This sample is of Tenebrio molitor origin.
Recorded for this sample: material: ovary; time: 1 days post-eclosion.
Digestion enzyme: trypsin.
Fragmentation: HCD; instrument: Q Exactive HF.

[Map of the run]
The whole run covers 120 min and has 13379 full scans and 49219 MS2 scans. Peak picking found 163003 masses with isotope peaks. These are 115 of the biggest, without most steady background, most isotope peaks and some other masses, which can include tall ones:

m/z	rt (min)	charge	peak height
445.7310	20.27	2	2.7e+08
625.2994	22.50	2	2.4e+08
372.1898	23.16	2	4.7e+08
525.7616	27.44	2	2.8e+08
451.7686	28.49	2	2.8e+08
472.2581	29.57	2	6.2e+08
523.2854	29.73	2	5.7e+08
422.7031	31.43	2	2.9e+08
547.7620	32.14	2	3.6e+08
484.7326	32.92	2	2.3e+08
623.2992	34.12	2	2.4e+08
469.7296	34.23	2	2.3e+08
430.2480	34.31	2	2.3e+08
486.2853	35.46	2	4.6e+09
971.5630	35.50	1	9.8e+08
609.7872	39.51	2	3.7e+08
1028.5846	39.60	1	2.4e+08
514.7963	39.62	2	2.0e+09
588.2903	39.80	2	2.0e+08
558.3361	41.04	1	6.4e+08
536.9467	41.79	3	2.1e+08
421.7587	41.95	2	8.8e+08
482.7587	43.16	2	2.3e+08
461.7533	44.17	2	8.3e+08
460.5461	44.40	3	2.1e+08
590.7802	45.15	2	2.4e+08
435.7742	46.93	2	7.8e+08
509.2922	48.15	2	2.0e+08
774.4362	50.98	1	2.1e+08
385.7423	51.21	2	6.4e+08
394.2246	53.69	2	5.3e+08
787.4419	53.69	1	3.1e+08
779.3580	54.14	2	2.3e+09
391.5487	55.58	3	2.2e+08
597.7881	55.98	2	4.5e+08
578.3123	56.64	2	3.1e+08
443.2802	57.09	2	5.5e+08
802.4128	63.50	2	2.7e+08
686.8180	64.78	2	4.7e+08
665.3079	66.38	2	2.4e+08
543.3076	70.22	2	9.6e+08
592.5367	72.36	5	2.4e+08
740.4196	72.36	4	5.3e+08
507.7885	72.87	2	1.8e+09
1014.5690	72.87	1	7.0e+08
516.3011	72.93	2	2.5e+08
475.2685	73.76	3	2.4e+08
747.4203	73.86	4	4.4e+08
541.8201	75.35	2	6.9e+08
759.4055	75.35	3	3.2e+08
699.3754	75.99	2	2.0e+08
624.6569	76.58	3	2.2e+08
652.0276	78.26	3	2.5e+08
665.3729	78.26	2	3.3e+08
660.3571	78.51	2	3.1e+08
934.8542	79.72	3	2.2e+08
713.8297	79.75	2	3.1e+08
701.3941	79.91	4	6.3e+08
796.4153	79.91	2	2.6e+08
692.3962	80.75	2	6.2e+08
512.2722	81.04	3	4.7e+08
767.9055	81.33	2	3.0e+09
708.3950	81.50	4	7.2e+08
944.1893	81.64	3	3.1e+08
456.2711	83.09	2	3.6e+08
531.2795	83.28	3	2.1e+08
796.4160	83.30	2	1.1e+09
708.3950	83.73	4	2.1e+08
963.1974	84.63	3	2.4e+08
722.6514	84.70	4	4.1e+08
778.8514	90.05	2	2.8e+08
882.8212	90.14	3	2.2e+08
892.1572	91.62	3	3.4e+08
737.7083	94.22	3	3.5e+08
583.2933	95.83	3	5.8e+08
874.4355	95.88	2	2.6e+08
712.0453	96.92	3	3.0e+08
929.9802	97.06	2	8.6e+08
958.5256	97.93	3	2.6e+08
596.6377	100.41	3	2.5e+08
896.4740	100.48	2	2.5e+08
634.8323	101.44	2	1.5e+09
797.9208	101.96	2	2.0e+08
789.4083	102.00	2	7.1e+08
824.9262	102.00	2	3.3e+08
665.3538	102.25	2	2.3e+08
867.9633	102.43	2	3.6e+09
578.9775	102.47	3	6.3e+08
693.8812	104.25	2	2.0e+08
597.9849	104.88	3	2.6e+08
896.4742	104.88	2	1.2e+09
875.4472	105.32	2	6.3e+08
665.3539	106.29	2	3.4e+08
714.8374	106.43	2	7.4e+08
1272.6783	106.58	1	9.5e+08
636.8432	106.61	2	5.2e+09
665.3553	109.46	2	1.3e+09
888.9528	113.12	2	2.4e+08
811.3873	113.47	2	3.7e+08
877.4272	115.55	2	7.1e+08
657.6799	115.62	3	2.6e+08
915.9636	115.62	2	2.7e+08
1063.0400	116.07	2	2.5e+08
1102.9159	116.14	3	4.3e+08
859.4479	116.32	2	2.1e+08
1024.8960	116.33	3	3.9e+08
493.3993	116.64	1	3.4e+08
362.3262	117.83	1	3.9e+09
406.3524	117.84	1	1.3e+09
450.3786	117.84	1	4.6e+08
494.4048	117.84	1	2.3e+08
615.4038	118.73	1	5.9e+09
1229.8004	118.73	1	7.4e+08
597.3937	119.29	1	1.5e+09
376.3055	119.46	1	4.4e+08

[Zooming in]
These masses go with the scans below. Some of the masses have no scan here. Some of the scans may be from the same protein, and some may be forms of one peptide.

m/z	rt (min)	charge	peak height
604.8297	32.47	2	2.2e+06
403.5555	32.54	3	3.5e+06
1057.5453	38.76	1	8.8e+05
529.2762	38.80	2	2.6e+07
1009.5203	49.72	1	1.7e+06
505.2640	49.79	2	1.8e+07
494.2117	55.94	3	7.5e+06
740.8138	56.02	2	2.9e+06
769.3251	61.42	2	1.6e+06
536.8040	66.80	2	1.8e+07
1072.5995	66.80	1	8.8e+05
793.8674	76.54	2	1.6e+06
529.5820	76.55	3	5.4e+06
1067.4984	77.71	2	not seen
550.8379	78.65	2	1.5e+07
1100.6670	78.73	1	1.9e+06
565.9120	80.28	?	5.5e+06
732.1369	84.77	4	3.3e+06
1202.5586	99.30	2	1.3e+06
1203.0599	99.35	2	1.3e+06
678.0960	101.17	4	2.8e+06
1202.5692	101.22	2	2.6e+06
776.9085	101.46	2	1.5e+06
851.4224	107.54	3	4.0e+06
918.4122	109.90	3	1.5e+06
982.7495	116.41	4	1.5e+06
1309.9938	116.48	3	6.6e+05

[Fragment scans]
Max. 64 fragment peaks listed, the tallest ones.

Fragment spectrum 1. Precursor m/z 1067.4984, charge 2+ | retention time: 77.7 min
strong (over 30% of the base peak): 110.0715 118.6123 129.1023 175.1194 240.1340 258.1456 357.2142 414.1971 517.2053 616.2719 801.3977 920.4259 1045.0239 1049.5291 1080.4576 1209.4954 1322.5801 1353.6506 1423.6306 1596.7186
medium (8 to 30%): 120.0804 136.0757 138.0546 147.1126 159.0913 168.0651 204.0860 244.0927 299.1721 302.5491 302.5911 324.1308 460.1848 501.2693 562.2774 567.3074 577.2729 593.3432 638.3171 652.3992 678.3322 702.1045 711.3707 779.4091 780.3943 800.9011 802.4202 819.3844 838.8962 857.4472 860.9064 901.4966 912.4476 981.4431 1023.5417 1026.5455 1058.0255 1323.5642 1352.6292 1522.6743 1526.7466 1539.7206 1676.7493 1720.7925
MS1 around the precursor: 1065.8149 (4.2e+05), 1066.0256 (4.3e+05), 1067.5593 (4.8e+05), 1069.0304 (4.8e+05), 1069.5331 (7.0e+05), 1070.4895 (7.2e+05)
Leading candidate: LGQDPTVTLEC[Carbamidomethyl]TGAEQC[Carbamidomethyl]VR
How sure: 99%
Alternatives: n/a
Protein: Sorbitol dehydrogenase (GEV33_008925, A0A8J6HGB5)
Marked peaks: y1 (175.1194), y4 (562.2774), y7 (819.3844), y8 (920.4259), y9 (1080.4576), y10 (1209.4954), y11 (1322.5801), y12 (1423.6306), y13 (1522.6743), y15 (1720.7925), y15 2+ (860.9064), b3 (299.1721), b4 (414.1971), b7 (711.3707), int. EQC[Carbamidomethyl]V (517.2053)

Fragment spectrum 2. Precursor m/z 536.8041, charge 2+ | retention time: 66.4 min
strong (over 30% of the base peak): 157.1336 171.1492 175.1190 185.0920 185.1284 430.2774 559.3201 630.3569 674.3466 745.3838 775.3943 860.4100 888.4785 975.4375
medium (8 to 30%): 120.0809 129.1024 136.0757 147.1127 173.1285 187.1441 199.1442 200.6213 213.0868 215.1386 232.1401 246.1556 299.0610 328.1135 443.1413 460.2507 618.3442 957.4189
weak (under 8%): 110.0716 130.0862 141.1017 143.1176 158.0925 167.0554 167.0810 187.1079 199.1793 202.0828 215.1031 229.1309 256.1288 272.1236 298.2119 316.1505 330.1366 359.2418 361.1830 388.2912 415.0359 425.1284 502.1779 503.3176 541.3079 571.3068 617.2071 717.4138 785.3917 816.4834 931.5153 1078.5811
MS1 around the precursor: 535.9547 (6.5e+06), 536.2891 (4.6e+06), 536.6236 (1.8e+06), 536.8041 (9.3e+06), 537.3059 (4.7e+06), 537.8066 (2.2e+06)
Leading candidate: AIITDVVEGR
How sure: 99%
Alternatives: n/a
Protein: Sorbitol dehydrogenase (GEV33_008925, A0A8J6HGB5)
Marked peaks: y1 (175.1190), y2 (232.1401), y3 (361.1830), y4 (460.2507), y5 (559.3201), y6 (674.3466), y7 (775.3943), y8 (888.4785), b2 (185.1284), b3 (298.2119), y1-NH3 (158.0925), y5-H2O (541.3079), a2 (157.1336), int. TDV (316.1505)
Likely interfering peptide: VVSNQFDVVDDKIK, charge 3, m/z 535.95; its peaks: y1 (147.1127), b2 (199.1442), y3 (388.2912), y4 (503.3176), y5 (618.3442), y6 (717.4138), y7 (816.4834), y8 (931.5153), y9 (1078.5811)

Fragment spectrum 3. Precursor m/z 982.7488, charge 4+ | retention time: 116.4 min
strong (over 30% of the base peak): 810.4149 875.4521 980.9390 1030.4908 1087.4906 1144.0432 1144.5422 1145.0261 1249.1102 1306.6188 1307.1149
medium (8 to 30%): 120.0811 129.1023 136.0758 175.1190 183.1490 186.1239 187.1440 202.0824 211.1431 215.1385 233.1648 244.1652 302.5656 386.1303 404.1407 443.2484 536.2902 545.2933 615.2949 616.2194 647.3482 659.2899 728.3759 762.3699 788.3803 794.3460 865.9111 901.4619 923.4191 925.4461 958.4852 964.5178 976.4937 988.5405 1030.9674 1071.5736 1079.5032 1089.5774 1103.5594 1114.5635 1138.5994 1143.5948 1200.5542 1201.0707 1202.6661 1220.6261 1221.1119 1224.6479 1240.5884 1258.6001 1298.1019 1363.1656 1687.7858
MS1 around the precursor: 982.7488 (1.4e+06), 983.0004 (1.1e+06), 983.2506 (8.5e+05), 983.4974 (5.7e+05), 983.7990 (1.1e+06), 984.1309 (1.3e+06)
Leading candidate: IFKDEELITLIDPILNVDDSNRDGYIDYPEFVR picked at isotope +1
How sure: 99%
Alternatives: n/a
Protein: EF-hand domain-containing protein (GEV33_009912, A0A8J6H6M5)
Marked peaks: y1 (175.1190), y5 (647.3482), y6 (810.4149), y7 (925.4461), y10 (1258.6001), y14 2+ (865.9111), y15 2+ (923.4191), y16 2+ (980.9390), y17 2+ (1030.4908), y18 2+ (1087.4906), y19 2+ (1144.0432), y20 2+ (1200.5542), y21 2+ (1249.1102), y22 2+ (1306.6188), y23 2+ (1363.1656), b6 (762.3699), b7 (875.4521), b8 (988.5405), b9 (1089.5774), b9 2+ (545.2933), b10 (1202.6661), y10-H2O (1240.5884), y22-NH3 2+ (1298.1019), b3-H2O 2+ (186.1239), b9-H2O (1071.5736), b9-H2O 2+ (536.2902), a2 (233.1648), int. PI-CO (183.1490), int. IT-CO (187.1440), int. SN (202.0824), int. PI (211.1431), int. IT (215.1385), int. TLID (443.2484), imm(F) (120.0811), imm(Y) (136.0758), y19 2+ isotope (1144.5422), y22 2+ isotope (1307.1149)

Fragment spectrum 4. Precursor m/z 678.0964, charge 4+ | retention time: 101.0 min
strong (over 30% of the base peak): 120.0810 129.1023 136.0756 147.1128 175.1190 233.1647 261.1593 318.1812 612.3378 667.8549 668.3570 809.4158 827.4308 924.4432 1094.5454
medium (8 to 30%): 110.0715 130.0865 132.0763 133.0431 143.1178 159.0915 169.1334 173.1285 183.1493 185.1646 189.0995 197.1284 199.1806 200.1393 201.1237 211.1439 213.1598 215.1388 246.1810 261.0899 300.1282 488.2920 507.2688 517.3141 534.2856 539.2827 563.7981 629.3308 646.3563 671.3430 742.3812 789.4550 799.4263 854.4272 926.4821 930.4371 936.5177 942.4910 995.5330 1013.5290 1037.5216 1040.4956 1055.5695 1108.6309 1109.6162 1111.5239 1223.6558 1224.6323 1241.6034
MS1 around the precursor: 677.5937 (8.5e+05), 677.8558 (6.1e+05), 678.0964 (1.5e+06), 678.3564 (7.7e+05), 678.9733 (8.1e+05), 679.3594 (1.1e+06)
Leading candidate: LPDNVSLDEGALMEPLSVGVHAC[Carbamidomethyl]KR picked at isotope +2
How sure: 99%
Alternatives: n/a
Protein: Sorbitol dehydrogenase (GEV33_008925, A0A8J6HGB5)
Marked peaks: y1 (175.1190), y4 (534.2856), y5 (671.3430), y7 (827.4308), y9 (1013.5290), y9 2+ (507.2688), y11 (1223.6558), y11 2+ (612.3378), y13 2+ (742.3812), b2 (211.1439), b5 (539.2827), b8 (854.4272), b10 (1040.4956), b11 (1111.5239), y9-H2O (995.5330), y12-H2O 2+ (667.8549), a2 (183.1493), imm(H) (110.0715), imm(C(cam)) (133.0431), y12-H2O 2+ isotope (668.3570)

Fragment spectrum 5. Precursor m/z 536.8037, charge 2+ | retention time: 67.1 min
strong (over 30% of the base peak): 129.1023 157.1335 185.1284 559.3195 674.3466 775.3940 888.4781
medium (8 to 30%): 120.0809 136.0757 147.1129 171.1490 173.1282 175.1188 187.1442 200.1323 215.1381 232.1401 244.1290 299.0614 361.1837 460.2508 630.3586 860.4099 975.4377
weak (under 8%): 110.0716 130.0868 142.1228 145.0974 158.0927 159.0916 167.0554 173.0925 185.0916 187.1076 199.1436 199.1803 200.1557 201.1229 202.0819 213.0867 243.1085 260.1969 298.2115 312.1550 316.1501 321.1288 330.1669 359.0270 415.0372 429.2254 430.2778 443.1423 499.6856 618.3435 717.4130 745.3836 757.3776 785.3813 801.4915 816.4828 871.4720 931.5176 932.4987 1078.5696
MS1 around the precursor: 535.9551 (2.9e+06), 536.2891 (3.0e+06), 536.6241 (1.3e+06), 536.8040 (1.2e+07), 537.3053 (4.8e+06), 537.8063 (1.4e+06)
Same precursor as scan 2. The peaks in common include scan 2's y1, y2, y3, y4, y5, y6, y7 and y8.
Leading candidate: AIITDVVEGR
How sure: 99%
Alternatives: n/a
Protein: Sorbitol dehydrogenase (GEV33_008925, A0A8J6HGB5)
Marked peaks: y1 (175.1188), y2 (232.1401), y3 (361.1837), y4 (460.2508), y5 (559.3195), y6 (674.3466), y7 (775.3940), y8 (888.4781), b2 (185.1284), b3 (298.2115), y1-NH3 (158.0927), y7-H2O (757.3776), a2 (157.1335), int. VV-CO (171.1490), int. IT-CO (187.1442), int. VV (199.1436), int. IT (215.1381), int. ITD-H2O (312.1550), int. TDV (316.1501), int. ITD (330.1669)

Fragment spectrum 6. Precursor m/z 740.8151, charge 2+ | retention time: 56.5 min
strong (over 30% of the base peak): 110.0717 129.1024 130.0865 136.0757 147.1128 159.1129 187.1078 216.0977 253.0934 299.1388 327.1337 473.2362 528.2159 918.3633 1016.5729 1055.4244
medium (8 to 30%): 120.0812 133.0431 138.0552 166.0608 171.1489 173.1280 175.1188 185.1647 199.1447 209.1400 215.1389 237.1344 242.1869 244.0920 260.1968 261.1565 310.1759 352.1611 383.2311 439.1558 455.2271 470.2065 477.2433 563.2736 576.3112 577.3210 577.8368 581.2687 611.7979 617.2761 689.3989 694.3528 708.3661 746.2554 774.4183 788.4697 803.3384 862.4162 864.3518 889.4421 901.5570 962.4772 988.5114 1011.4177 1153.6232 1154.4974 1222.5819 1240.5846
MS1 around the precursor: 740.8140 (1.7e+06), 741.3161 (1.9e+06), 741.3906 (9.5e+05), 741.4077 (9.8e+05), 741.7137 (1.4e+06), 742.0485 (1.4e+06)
Leading candidate: YYVHDADFC[Carbamidomethyl]YK
How sure: 99%
Alternatives: n/a
Protein: Sorbitol dehydrogenase (GEV33_008925, A0A8J6HGB5)
Marked peaks: y1 (147.1128), y2 (310.1759), y3 (470.2065), y4 (617.2761), y6 (803.3384), y7 (918.3633), y8 (1055.4244), y8 2+ (528.2159), y9 (1154.4974), b2 (327.1337), b7 (864.3518), b8 (1011.4177), y1-H2O (129.1024), y1-NH3 (130.0865), a2 (299.1388), int. VH-CO (209.1400), int. VH (237.1344), int. HD (253.0934), int. VHD (352.1611), int. HDAD (439.1558), imm(H) (110.0717), imm(F) (120.0812), imm(C(cam)) (133.0431), imm(Y) (136.0757)

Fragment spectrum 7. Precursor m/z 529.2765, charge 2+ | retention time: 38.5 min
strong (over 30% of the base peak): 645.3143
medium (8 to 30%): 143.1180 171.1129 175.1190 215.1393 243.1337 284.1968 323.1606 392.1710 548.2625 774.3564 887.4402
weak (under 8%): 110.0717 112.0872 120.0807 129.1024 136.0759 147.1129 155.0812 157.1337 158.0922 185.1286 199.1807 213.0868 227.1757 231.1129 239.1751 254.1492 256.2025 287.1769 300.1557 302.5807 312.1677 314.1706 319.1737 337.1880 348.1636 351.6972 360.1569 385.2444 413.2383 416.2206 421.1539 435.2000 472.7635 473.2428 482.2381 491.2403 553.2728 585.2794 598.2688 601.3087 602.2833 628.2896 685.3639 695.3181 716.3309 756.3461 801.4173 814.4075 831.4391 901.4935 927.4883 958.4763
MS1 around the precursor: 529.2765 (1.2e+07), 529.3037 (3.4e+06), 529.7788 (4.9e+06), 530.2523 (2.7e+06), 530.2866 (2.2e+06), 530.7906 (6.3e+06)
Leading candidate: VAIEPGVGC[Carbamidomethyl]R
How sure: 99%
Alternatives: n/a
Protein: Sorbitol dehydrogenase (GEV33_008925, A0A8J6HGB5)
Marked peaks: y1 (175.1190), y3 (392.1710), y4 (491.2403), y5 (548.2625), y6 (645.3143), y6 2+ (323.1606), y7 (774.3564), y8 (887.4402), y9 (958.4763), b2 (171.1129), b3 (284.1968), b4 (413.2383), y1-NH3 (158.0922), y6-NH3 (628.2896), y7-H2O (756.3461), a2 (143.1180), a3 (256.2025), a4 (385.2444), int. PG (155.0812), int. AI-CO (157.1337), int. AI (185.1286), int. IE-CO (215.1393), int. IE (243.1337), int. PGV (254.1492), int. AIE (314.1706), imm(R-NH3) (112.0872)

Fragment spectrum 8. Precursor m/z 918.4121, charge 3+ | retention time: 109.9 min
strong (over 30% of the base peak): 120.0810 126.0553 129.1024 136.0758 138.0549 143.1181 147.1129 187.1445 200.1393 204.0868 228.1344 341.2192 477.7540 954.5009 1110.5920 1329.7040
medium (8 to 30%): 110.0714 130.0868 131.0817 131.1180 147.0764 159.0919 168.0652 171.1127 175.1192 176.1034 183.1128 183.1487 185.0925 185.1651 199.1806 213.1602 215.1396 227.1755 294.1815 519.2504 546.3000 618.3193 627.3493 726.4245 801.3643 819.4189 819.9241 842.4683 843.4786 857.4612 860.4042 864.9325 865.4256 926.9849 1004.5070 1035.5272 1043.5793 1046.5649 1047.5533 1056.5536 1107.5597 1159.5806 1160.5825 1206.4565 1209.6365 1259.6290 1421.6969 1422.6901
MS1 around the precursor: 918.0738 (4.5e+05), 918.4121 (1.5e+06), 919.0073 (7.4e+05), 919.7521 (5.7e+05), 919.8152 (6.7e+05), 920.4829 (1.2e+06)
Leading candidate: EGDYHLC[Carbamidomethyl]AEMIFC[Carbamidomethyl]ATPPVDGNLSR picked at isotope +1
How sure: 60%
Alternatives: n/a
Protein: Sorbitol dehydrogenase (GEV33_008925, A0A8J6HGB5), if the peptide is right
Marked peaks: y1 (175.1192), y5 (546.3000), y9 (954.5009), y9 2+ (477.7540), b10 (1206.4565), int. PPV (294.1815), imm(H) (110.0714), imm(F) (120.0810), imm(Y) (136.0758)

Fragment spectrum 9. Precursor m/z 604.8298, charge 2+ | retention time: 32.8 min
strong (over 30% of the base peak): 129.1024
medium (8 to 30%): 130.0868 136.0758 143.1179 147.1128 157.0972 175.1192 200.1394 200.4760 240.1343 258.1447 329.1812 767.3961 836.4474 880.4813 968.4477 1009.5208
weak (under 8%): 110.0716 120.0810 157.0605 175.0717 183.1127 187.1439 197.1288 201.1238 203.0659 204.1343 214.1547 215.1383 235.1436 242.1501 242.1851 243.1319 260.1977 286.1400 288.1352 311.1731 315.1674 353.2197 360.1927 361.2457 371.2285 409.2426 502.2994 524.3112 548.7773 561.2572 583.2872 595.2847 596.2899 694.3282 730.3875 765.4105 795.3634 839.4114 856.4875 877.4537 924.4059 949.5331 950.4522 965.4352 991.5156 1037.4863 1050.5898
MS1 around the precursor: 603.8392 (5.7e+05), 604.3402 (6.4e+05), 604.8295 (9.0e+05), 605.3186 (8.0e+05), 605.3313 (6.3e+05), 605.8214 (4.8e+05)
Leading candidate: AKEIGADYTLK
How sure: 99%
Alternatives: n/a
Protein: Sorbitol dehydrogenase (GEV33_008925, A0A8J6HGB5)
Marked peaks: y1 (147.1128), y2 (260.1977), y3 (361.2457), y4 (524.3112), y7 (767.3961), y8 (880.4813), y9 (1009.5208), b2 (200.1394), b3 (329.1812), y1-H2O (129.1024), y1-NH3 (130.0868), y2-H2O (242.1851), y9-H2O (991.5156), b2-NH3 (183.1127), b3-H2O (311.1731), int. IGA (242.1501), int. KEI-H2O (353.2197), int. KEI (371.2285), imm(Y) (136.0758)

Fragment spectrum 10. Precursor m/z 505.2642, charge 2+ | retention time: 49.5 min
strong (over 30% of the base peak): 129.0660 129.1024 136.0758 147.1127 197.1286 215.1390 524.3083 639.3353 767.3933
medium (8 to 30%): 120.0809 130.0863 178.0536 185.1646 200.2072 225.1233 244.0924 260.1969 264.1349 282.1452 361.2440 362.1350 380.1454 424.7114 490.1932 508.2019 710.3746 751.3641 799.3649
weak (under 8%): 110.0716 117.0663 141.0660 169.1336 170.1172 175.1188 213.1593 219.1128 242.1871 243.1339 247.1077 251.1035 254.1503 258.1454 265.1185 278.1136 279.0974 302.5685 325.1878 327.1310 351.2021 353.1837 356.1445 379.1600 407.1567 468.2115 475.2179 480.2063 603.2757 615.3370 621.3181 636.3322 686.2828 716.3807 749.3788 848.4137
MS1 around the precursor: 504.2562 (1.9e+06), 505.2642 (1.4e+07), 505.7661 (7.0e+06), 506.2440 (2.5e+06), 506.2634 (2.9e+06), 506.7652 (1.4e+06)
Relative to scan 9, this peptide measures about 199.13 Da lighter. Shared peaks include that scan's y1, y2, y3, y4 and y7.
Leading candidate: EIGADYTLK
How sure: 99%
Alternatives: n/a
Protein: Sorbitol dehydrogenase (GEV33_008925, A0A8J6HGB5)
Marked peaks: y1 (147.1127), y2 (260.1969), y3 (361.2440), y4 (524.3083), y5 (639.3353), y6 (710.3746), y7 (767.3933), b2 (243.1339), y1-H2O (129.1024), y1-NH3 (130.0863), y2-H2O (242.1871), y5-H2O (621.3181), y7-H2O (749.3788), b2-H2O (225.1233), b3-H2O (282.1452), b4-H2O (353.1837), b5-H2O (468.2115), a2 (215.1390), int. GA (129.0660), int. GAD (244.0924), int. YT-H2O (247.1077), int. DY-CO (251.1035), int. YT (265.1185), int. DY (279.0974), int. DYT-H2O (362.1350), int. DYT (380.1454), int. GADY (407.1567), imm(Y) (136.0758)

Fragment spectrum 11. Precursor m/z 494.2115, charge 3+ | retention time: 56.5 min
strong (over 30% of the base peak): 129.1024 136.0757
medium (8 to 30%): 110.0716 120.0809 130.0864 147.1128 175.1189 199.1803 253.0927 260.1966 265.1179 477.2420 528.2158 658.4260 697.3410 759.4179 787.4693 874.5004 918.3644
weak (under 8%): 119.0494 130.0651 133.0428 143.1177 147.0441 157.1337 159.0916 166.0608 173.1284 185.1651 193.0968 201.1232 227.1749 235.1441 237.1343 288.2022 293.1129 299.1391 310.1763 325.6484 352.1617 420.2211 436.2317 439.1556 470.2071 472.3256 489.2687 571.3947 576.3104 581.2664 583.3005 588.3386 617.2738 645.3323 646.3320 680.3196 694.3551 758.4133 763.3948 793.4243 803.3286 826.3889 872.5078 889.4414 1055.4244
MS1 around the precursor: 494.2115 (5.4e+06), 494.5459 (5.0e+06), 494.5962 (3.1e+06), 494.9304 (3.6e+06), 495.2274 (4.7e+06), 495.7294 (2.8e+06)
The same neutral mass as scan 6, in a different charge state and at about the same time. The peaks in common include that scan's y1, y2, y3, y4, y7, y8 and y8 2+.
Leading candidate: YYVHDADFC[Carbamidomethyl]YK
How sure: 99%
Alternatives: n/a
Protein: Sorbitol dehydrogenase (GEV33_008925, A0A8J6HGB5)
Marked peaks: y1 (147.1128), y2 (310.1763), y3 (470.2071), y4 (617.2738), y7 (918.3644), y8 (1055.4244), y8 2+ (528.2158), y1-H2O (129.1024), y1-NH3 (130.0864), a2 (299.1391), int. VHD (352.1617), int. HDAD (439.1556), imm(H) (110.0716), imm(F) (120.0809), imm(C(cam)) (133.0428), imm(Y) (136.0757)
Likely interfering peptide: SQIHDIVLVGGSTR, charge 3, m/z 494.61; its peaks: y1 (175.1189), y4 (420.2211), y5 (477.2420), y6 (576.3104), b5 (581.2664), b6 (694.3551), b7 (793.4243)

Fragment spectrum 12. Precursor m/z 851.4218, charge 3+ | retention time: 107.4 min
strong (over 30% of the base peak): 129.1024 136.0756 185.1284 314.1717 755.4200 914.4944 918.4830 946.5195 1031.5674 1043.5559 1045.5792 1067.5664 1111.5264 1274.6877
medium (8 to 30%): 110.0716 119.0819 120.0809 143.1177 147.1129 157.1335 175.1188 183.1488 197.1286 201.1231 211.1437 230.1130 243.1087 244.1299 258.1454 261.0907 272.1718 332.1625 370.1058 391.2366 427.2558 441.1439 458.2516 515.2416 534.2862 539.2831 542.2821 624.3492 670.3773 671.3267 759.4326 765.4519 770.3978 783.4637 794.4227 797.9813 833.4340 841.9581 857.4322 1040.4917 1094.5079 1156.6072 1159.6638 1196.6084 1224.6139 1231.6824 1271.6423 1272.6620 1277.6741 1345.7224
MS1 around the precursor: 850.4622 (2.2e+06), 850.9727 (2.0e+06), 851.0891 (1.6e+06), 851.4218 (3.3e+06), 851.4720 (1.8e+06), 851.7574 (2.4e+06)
Leading candidate: LPDNVSLDEGALMEPLSVGVHAC[Carbamidomethyl]K picked at isotope +1
How sure: 99%
Alternatives: n/a
Protein: Sorbitol dehydrogenase (GEV33_008925, A0A8J6HGB5)
Marked peaks: y1 (147.1129), y4 (515.2416), y6 (671.3267), y7 (770.3978), y8 (857.4322), y10 (1067.5664), y10 2+ (534.2862), y11 (1196.6084), b2 (211.1437), b5 (539.2831), b10 (1040.4917), b11 (1111.5264), b12 (1224.6139), y1-H2O (129.1024), b11-NH3 (1094.5079), a2 (183.1488), int. SVG (244.1299), imm(H) (110.0716)

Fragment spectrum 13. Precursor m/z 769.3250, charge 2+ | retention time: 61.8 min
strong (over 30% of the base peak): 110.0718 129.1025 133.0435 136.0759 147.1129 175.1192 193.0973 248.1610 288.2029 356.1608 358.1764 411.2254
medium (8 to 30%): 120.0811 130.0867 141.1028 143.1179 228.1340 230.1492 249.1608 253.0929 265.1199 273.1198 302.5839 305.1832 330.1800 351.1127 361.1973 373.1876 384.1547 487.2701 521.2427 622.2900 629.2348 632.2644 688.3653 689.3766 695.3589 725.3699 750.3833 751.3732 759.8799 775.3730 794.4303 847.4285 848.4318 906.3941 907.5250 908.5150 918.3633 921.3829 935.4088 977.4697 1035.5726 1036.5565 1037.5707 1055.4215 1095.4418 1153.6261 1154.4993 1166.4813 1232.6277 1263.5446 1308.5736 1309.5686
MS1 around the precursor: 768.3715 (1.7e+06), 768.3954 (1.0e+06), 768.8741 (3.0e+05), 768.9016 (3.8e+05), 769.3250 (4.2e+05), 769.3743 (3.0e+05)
Compared with scan 6, the neutral mass is about 57.02 Da heavier. The peaks in common include scan 6's y1, y7, y8 and y9. Shifted by that mass: scan 6's b2 to 384.1547, b7 to 921.3829.
Leading candidate: [Carbamidomethyl]-YYVHDADFC[Carbamidomethyl]YK
How sure: 65%
Alternatives: n/a
Protein: Sorbitol dehydrogenase (GEV33_008925, A0A8J6HGB5), if the peptide is right
Marked peaks: y1 (147.1129), y7 (918.3633), y8 (1055.4215), y9 (1154.4993), b2 (384.1547), b7 (921.3829), y1-H2O (129.1025), y1-NH3 (130.0867), a1 (193.0973), a2 (356.1608), imm(H) (110.0718), imm(F) (120.0811), imm(C(cam)) (133.0435), imm(Y) (136.0759)

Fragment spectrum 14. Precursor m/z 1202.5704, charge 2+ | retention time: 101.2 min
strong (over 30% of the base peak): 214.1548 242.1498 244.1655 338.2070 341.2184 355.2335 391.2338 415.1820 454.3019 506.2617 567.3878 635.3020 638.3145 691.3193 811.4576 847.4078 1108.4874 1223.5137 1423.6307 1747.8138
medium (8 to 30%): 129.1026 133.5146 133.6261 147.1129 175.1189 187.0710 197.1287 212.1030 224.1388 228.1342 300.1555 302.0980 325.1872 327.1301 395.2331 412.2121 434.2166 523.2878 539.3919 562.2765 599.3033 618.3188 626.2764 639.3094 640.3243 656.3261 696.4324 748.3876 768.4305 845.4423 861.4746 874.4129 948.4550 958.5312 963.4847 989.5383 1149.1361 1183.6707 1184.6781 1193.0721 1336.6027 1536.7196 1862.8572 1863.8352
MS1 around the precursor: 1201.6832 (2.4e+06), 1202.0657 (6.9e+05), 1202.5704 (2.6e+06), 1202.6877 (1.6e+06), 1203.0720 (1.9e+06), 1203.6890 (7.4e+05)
Leading candidate: QLLGEDPNISLDC[Carbamidomethyl]TGVEQC[Carbamidomethyl]VR picked at isotope +1
How sure: 99%
Alternatives: n/a
Protein: Sorbitol dehydrogenase (GEV33_008925, A0A8J6HGB5)
Marked peaks: y1 (175.1189), y3 (434.2166), y4 (562.2765), y5 (691.3193), y7 (847.4078), y8 (948.4550), y9 (1108.4874), y10 (1223.5137), y11 (1336.6027), y12 (1423.6307), y13 (1536.7196), y15 (1747.8138), y15 2+ (874.4129), b2 (242.1498), b3 (355.2335), b6 (656.3261), b2-H2O (224.1388), b3-NH3 (338.2070), b4-NH3 (395.2331), b5-H2O (523.2878), b6-H2O (638.3145), b9-NH3 (963.4847), a2 (214.1548), precursor-H2O 2+ (1193.0721), int. GE (187.0710), int. PN (212.1030), int. NI (228.1342), int. LGE (300.1555), int. GED (302.0980), int. PNI (325.1872), int. DPN (327.1301), int. LGED (415.1820)

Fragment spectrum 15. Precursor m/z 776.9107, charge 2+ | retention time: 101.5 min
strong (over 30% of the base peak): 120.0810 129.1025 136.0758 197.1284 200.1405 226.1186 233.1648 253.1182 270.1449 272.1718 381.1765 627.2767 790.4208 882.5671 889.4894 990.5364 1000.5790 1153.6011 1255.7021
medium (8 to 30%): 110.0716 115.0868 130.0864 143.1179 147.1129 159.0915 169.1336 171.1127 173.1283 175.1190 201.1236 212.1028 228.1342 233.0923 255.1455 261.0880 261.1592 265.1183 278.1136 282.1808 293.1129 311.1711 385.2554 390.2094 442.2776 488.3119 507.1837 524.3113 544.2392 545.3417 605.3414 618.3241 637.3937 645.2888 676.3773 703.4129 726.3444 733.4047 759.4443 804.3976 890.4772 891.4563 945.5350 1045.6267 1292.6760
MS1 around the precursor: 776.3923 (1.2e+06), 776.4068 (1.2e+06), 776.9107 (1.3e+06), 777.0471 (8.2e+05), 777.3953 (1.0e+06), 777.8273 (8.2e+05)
Leading candidate: YNNDYPIAIELVK picked at isotope +1
How sure: 75%
Alternatives: n/a
Protein: Sorbitol dehydrogenase (GEV33_008925, A0A8J6HGB5), if the peptide is right
Marked peaks: y1 (147.1129), y4 (488.3119), y8 (882.5671), y9 (1045.6267), b2 (278.1136), b4 (507.1837), y1-H2O (129.1025), y1-NH3 (130.0864), b2-NH3 (261.0880), imm(Y) (136.0758)

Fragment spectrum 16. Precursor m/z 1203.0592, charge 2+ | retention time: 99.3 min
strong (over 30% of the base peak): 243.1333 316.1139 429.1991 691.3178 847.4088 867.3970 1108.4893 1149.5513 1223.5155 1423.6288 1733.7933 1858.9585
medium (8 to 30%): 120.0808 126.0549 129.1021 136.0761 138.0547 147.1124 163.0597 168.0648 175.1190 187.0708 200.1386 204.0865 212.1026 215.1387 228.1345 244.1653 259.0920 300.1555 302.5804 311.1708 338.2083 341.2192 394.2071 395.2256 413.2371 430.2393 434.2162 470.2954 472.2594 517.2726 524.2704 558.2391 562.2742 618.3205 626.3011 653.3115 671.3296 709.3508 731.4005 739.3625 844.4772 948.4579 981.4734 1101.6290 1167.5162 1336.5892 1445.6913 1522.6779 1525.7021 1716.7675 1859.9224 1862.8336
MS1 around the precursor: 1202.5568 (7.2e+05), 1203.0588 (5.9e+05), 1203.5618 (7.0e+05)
Leading candidate: Q[Deamidated]LLGEDPNISLDC[Carbamidomethyl]TGVEQC[Carbamidomethyl]VR picked at isotope +1
How sure: 90%
Alternatives: n/a
Protein: Sorbitol dehydrogenase (GEV33_008925, A0A8J6HGB5)
Marked peaks: y1 (175.1190), y3 (434.2162), y4 (562.2742), y5 (691.3178), y7 (847.4088), y8 (948.4579), y9 (1108.4893), y10 (1223.5155), y11 (1336.5892), y12 (1423.6288), y16 (1862.8336), b2 (243.1333), b4 (413.2371), b9 (981.4734), b3-H2O (338.2083), b4-H2O (395.2256), b5-H2O (524.2704), a2 (215.1387), int. LGE (300.1555)

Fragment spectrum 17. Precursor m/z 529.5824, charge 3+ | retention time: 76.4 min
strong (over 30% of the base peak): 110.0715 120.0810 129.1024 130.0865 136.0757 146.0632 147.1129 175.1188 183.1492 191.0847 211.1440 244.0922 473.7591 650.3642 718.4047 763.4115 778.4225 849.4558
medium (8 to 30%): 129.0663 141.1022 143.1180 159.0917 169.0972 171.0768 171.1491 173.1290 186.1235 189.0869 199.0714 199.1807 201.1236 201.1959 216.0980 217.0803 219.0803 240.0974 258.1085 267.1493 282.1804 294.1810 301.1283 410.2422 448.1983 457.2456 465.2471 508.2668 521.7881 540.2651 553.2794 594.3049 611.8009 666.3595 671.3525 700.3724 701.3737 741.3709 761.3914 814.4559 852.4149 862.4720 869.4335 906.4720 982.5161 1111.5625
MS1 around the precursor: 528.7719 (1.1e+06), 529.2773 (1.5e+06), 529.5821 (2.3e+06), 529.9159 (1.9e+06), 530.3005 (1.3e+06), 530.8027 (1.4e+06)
Leading candidate: MSEQELQFHYFK
How sure: 99%
Alternatives: n/a
Protein: EF-hand domain-containing protein (GEV33_009912, A0A8J6H6M5)
Marked peaks: y1 (147.1129), y2 (294.1810), y3 (457.2456), y4 (594.3049), y5 (741.3709), y6 (869.4335), y7 (982.5161), y8 (1111.5625), b2 (219.0803), y1-H2O (129.1024), y1-NH3 (130.0865), y9-NH3 2+ (611.8009), a2 (191.0847), int. FHY (448.1983), imm(H) (110.0715), imm(F) (120.0810), imm(Y) (136.0757)

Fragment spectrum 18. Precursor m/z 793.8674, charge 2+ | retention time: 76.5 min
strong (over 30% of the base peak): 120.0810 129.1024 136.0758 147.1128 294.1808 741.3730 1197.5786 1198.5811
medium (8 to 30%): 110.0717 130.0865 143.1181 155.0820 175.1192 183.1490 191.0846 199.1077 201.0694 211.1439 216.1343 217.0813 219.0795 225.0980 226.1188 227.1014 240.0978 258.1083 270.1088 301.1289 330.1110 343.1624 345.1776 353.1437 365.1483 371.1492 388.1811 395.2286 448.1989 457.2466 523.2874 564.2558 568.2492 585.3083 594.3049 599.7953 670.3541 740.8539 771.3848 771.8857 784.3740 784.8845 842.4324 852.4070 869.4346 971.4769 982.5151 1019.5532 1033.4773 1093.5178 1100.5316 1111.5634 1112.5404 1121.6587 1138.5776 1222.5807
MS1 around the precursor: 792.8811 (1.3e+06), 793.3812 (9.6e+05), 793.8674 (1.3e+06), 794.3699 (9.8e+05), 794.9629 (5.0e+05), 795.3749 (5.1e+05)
Same neutral mass as scan 17, in a different charge state and at about the same time. The peaks in common include scan 17's y1, y2, y3, y4, y5, y6, y7 and y8.
Leading candidate: MSEQELQFHYFK
How sure: 99%
Alternatives: n/a
Protein: EF-hand domain-containing protein (GEV33_009912, A0A8J6H6M5)
Marked peaks: y1 (147.1128), y2 (294.1808), y3 (457.2466), y4 (594.3049), y5 (741.3730), y6 (869.4346), y7 (982.5151), y8 (1111.5634), b2 (219.0795), y1-H2O (129.1024), y1-NH3 (130.0865), y6-NH3 (852.4070), y9-NH3 (1222.5807), b2-H2O (201.0694), b3-H2O (330.1110), a2 (191.0846), int. FHY (448.1989), imm(H) (110.0717), imm(F) (120.0810), imm(Y) (136.0758)

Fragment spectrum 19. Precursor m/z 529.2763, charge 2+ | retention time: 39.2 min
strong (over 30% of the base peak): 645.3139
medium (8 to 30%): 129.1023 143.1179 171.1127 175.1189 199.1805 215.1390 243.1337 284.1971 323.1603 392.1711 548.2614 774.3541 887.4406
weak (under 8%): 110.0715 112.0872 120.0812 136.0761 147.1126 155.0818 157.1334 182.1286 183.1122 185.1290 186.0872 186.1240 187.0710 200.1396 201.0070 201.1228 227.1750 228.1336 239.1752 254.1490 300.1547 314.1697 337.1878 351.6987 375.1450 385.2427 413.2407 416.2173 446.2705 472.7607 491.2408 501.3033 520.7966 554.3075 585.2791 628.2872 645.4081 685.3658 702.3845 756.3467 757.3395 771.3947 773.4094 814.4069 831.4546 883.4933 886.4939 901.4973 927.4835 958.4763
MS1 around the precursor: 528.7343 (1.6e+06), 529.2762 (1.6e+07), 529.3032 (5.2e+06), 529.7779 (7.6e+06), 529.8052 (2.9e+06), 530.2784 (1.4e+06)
The same precursor as scan 7. Shared peaks include scan 7's y3, y4, y5, y6, y6 2+, y7, y8 and y9.
Leading candidate: VAIEPGVGC[Carbamidomethyl]R
How sure: 99%
Alternatives: n/a
Protein: Sorbitol dehydrogenase (GEV33_008925, A0A8J6HGB5)
Marked peaks: y1 (175.1189), y3 (392.1711), y4 (491.2408), y5 (548.2614), y6 (645.3139), y6 2+ (323.1603), y7 (774.3541), y8 (887.4406), y9 (958.4763), b2 (171.1127), b3 (284.1971), b4 (413.2407), y3-NH3 (375.1450), y6-NH3 (628.2872), y7-H2O (756.3467), a2 (143.1179), a4 (385.2427), int. PG (155.0818), int. AI-CO (157.1334), int. AI (185.1290), int. IE-CO (215.1390), int. IE (243.1337), int. PGV (254.1490), int. AIE (314.1697), imm(R-NH3) (112.0872)

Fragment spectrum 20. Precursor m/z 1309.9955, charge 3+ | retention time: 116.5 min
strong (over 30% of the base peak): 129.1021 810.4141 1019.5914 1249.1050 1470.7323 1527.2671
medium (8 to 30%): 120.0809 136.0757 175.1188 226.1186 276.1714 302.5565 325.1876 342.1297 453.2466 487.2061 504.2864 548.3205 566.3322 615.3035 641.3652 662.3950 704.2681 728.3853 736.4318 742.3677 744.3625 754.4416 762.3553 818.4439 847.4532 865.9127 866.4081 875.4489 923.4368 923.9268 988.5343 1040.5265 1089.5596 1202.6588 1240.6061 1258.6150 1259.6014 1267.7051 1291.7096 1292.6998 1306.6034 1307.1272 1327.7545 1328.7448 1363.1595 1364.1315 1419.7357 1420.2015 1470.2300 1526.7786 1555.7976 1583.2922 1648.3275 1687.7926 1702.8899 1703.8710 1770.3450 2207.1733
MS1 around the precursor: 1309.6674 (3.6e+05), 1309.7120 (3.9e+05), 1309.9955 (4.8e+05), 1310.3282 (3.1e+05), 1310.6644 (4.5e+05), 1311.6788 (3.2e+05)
Leading candidate: IFKDEELITLIDPILNVDDSNRDGYIDYPEFVR picked at isotope +1
How sure: 90%
Alternatives: n/a
Protein: EF-hand domain-containing protein (GEV33_009912, A0A8J6H6M5)
Marked peaks: y1 (175.1188), y6 (810.4141), y10 (1258.6150), y14 2+ (865.9127), y15 2+ (923.4368), y21 2+ (1249.1050), y22 2+ (1306.6034), y23 2+ (1363.1595), y25 2+ (1470.2300), y26 2+ (1526.7786), y27 2+ (1583.2922), b4 (504.2864), b6 (762.3553), b7 (875.4489), b8 (988.5343), b10 (1202.6588), y10-H2O (1240.6061), y29-NH3 2+ (1703.8710), b5-H2O (615.3035), b6-H2O (744.3625), a7 (847.4532), int. FK (276.1714), int. DEEL (487.2061), imm(F) (120.0809), imm(Y) (136.0757), y14 2+ isotope (866.4081), y25 2+ isotope (1470.7323), y26 2+ isotope (1527.2671)

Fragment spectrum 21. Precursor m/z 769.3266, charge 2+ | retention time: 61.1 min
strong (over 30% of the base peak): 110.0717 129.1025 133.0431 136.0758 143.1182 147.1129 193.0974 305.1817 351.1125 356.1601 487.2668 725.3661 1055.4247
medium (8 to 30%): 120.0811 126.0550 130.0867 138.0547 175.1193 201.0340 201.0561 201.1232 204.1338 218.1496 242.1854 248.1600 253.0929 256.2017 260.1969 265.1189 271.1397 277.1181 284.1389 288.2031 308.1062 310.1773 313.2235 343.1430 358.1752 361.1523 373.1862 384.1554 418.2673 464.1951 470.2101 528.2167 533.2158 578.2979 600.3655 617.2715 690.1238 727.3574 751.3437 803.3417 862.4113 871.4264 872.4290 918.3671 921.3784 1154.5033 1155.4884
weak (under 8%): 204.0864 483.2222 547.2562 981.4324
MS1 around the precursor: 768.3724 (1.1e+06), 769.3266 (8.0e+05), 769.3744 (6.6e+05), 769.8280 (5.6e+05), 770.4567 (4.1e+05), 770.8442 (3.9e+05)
Against scan 6, the neutral mass is about 57.02 Da heavier. The peaks in common include scan 6's y2, y3, y4, y6, y7, y8, y8 2+ and y9. Moved by the same mass: that scan's b2 to 384.1554, b7 to 921.3784.
Leading candidate: [Carbamidomethyl]-YYVHDADFC[Carbamidomethyl]YK
How sure: 70%
Alternatives: n/a
Protein: Sorbitol dehydrogenase (GEV33_008925, A0A8J6HGB5), if the peptide is right
Marked peaks: y1 (147.1129), y2 (310.1773), y3 (470.2101), y4 (617.2715), y6 (803.3417), y7 (918.3671), y8 (1055.4247), y8 2+ (528.2167), y9 (1154.5033), b2 (384.1554), b3 (483.2222), b7 (921.3784), y1-H2O (129.1025), y1-NH3 (130.0867), a1 (193.0974), a2 (356.1601), imm(H) (110.0717), imm(F) (120.0811), imm(C(cam)) (133.0431), imm(Y) (136.0758)

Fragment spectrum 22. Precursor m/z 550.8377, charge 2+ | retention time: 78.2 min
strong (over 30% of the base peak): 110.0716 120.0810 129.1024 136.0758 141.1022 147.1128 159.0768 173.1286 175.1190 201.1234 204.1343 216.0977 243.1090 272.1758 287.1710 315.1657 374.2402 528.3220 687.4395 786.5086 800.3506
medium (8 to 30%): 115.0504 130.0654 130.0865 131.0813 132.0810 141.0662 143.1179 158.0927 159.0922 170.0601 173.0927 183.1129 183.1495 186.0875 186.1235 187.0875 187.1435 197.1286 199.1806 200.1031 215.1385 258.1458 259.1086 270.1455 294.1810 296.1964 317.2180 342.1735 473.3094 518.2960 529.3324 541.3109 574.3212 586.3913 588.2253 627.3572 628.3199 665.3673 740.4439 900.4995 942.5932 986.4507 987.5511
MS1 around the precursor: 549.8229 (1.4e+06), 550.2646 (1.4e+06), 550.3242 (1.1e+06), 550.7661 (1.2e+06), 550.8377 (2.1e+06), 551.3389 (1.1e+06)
Leading candidate: TGGVVTLVGLGK
How sure: 99%
Alternatives: n/a
Protein: Sorbitol dehydrogenase (GEV33_008925, A0A8J6HGB5)
Marked peaks: y1 (147.1128), y2 (204.1343), y3 (317.2180), y4 (374.2402), y5 (473.3094), y6 (586.3913), y7 (687.4395), y8 (786.5086), y10 (942.5932), b2 (159.0768), b3 (216.0977), b4 (315.1657), y1-H2O (129.1024), y1-NH3 (130.0865), y2-H2O (186.1235), b2-H2O (141.0662), a2 (131.0813), a4 (287.1710)

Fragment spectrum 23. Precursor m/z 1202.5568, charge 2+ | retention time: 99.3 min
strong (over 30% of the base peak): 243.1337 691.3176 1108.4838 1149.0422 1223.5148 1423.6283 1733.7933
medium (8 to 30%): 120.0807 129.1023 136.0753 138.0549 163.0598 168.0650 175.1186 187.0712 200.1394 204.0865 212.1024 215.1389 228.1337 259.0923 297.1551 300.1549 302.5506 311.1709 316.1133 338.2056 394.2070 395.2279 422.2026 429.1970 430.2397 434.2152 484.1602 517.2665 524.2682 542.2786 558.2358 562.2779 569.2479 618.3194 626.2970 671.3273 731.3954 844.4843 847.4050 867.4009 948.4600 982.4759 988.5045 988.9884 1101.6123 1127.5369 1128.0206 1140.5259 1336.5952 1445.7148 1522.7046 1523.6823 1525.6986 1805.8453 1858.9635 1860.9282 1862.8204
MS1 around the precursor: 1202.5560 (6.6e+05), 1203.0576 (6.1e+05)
Leading candidate: Q[Deamidated]LLGEDPNISLDC[Carbamidomethyl]TGVEQC[Carbamidomethyl]VR
How sure: 99%
Alternatives: n/a
Protein: Sorbitol dehydrogenase (GEV33_008925, A0A8J6HGB5)
Marked peaks: y1 (175.1186), y3 (434.2152), y4 (562.2779), y5 (691.3176), y7 (847.4050), y8 (948.4600), y9 (1108.4838), y10 (1223.5148), y11 (1336.5952), y12 (1423.6283), y16 (1862.8204), b2 (243.1337), b5 (542.2786), b3-H2O (338.2056), b4-H2O (395.2279), b5-H2O (524.2682), a2 (215.1389), int. LGE (300.1549)

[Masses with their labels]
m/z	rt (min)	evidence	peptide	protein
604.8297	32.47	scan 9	AKEIGADYTLK	Sorbitol dehydrogenase (A0A8J6HGB5)
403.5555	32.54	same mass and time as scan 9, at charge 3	AKEIGADYTLK	Sorbitol dehydrogenase (A0A8J6HGB5)
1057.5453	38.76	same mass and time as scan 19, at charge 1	VAIEPGVGC[Carbamidomethyl]R	Sorbitol dehydrogenase (A0A8J6HGB5)
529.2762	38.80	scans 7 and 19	VAIEPGVGC[Carbamidomethyl]R	Sorbitol dehydrogenase (A0A8J6HGB5)
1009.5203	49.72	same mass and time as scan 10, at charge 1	EIGADYTLK	Sorbitol dehydrogenase (A0A8J6HGB5)
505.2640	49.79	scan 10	EIGADYTLK	Sorbitol dehydrogenase (A0A8J6HGB5)
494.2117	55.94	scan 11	YYVHDADFC[Carbamidomethyl]YK	Sorbitol dehydrogenase (A0A8J6HGB5)
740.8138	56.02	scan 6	YYVHDADFC[Carbamidomethyl]YK	Sorbitol dehydrogenase (A0A8J6HGB5)
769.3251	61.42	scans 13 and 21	[Carbamidomethyl]-YYVHDADFC[Carbamidomethyl]YK (uncertain)	Sorbitol dehydrogenase (A0A8J6HGB5), if the peptide is right
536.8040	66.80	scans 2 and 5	AIITDVVEGR	Sorbitol dehydrogenase (A0A8J6HGB5)
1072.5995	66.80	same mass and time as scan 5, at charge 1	AIITDVVEGR	Sorbitol dehydrogenase (A0A8J6HGB5)
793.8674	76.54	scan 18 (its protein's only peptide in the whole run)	MSEQELQFHYFK	EF-hand domain-containing protein (A0A8J6H6M5) (rests on one peptide)
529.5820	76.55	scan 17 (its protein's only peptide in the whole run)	MSEQELQFHYFK	EF-hand domain-containing protein (A0A8J6H6M5) (rests on one peptide)
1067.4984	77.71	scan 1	LGQDPTVTLEC[Carbamidomethyl]TGAEQC[Carbamidomethyl]VR	Sorbitol dehydrogenase (A0A8J6HGB5)
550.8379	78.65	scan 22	TGGVVTLVGLGK	Sorbitol dehydrogenase (A0A8J6HGB5)
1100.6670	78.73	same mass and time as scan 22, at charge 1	TGGVVTLVGLGK	Sorbitol dehydrogenase (A0A8J6HGB5)
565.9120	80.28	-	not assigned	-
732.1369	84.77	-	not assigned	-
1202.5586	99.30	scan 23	Q[Deamidated]LLGEDPNISLDC[Carbamidomethyl]TGVEQC[Carbamidomethyl]VR	Sorbitol dehydrogenase (A0A8J6HGB5)
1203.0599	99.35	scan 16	Q[Deamidated]LLGEDPNISLDC[Carbamidomethyl]TGVEQC[Carbamidomethyl]VR picked at isotope +1	Sorbitol dehydrogenase (A0A8J6HGB5)
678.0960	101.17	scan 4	LPDNVSLDEGALMEPLSVGVHAC[Carbamidomethyl]KR picked at isotope +2	Sorbitol dehydrogenase (A0A8J6HGB5)
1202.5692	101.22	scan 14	QLLGEDPNISLDC[Carbamidomethyl]TGVEQC[Carbamidomethyl]VR picked at isotope +1	Sorbitol dehydrogenase (A0A8J6HGB5)
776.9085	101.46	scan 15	YNNDYPIAIELVK picked at isotope +1 (uncertain)	Sorbitol dehydrogenase (A0A8J6HGB5), if the peptide is right
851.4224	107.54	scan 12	LPDNVSLDEGALMEPLSVGVHAC[Carbamidomethyl]K picked at isotope +1	Sorbitol dehydrogenase (A0A8J6HGB5)
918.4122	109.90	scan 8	EGDYHLC[Carbamidomethyl]AEMIFC[Carbamidomethyl]ATPPVDGNLSR picked at isotope +1 (uncertain)	Sorbitol dehydrogenase (A0A8J6HGB5), if the peptide is right
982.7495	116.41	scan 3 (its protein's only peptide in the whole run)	IFKDEELITLIDPILNVDDSNRDGYIDYPEFVR picked at isotope +1	EF-hand domain-containing protein (A0A8J6H6M5) (rests on one peptide)
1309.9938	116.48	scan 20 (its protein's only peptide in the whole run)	IFKDEELITLIDPILNVDDSNRDGYIDYPEFVR picked at isotope +1	EF-hand domain-containing protein (A0A8J6H6M5) (rests on one peptide)

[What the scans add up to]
- Scans 1, 2, 4, 5, 6, 7, 9, 10, 11, 12, 14, 16, 19, 22 and 23: 10 peptides of Sorbitol dehydrogenase (GEV33_008925, A0A8J6HGB5). These scans cover residues 203-221, 392-401, 432-467, 500-509, 513-523, 539-559 and 567-578 of its 877 residues. Scans 8, 13, 15 and 21 may belong here too.
- Scans 3, 17, 18 and 20: 2 peptides of EF-hand domain-containing protein (GEV33_009912, A0A8J6H6M5). These scans cover residues 147-158 and 196-228 of its 241 residues.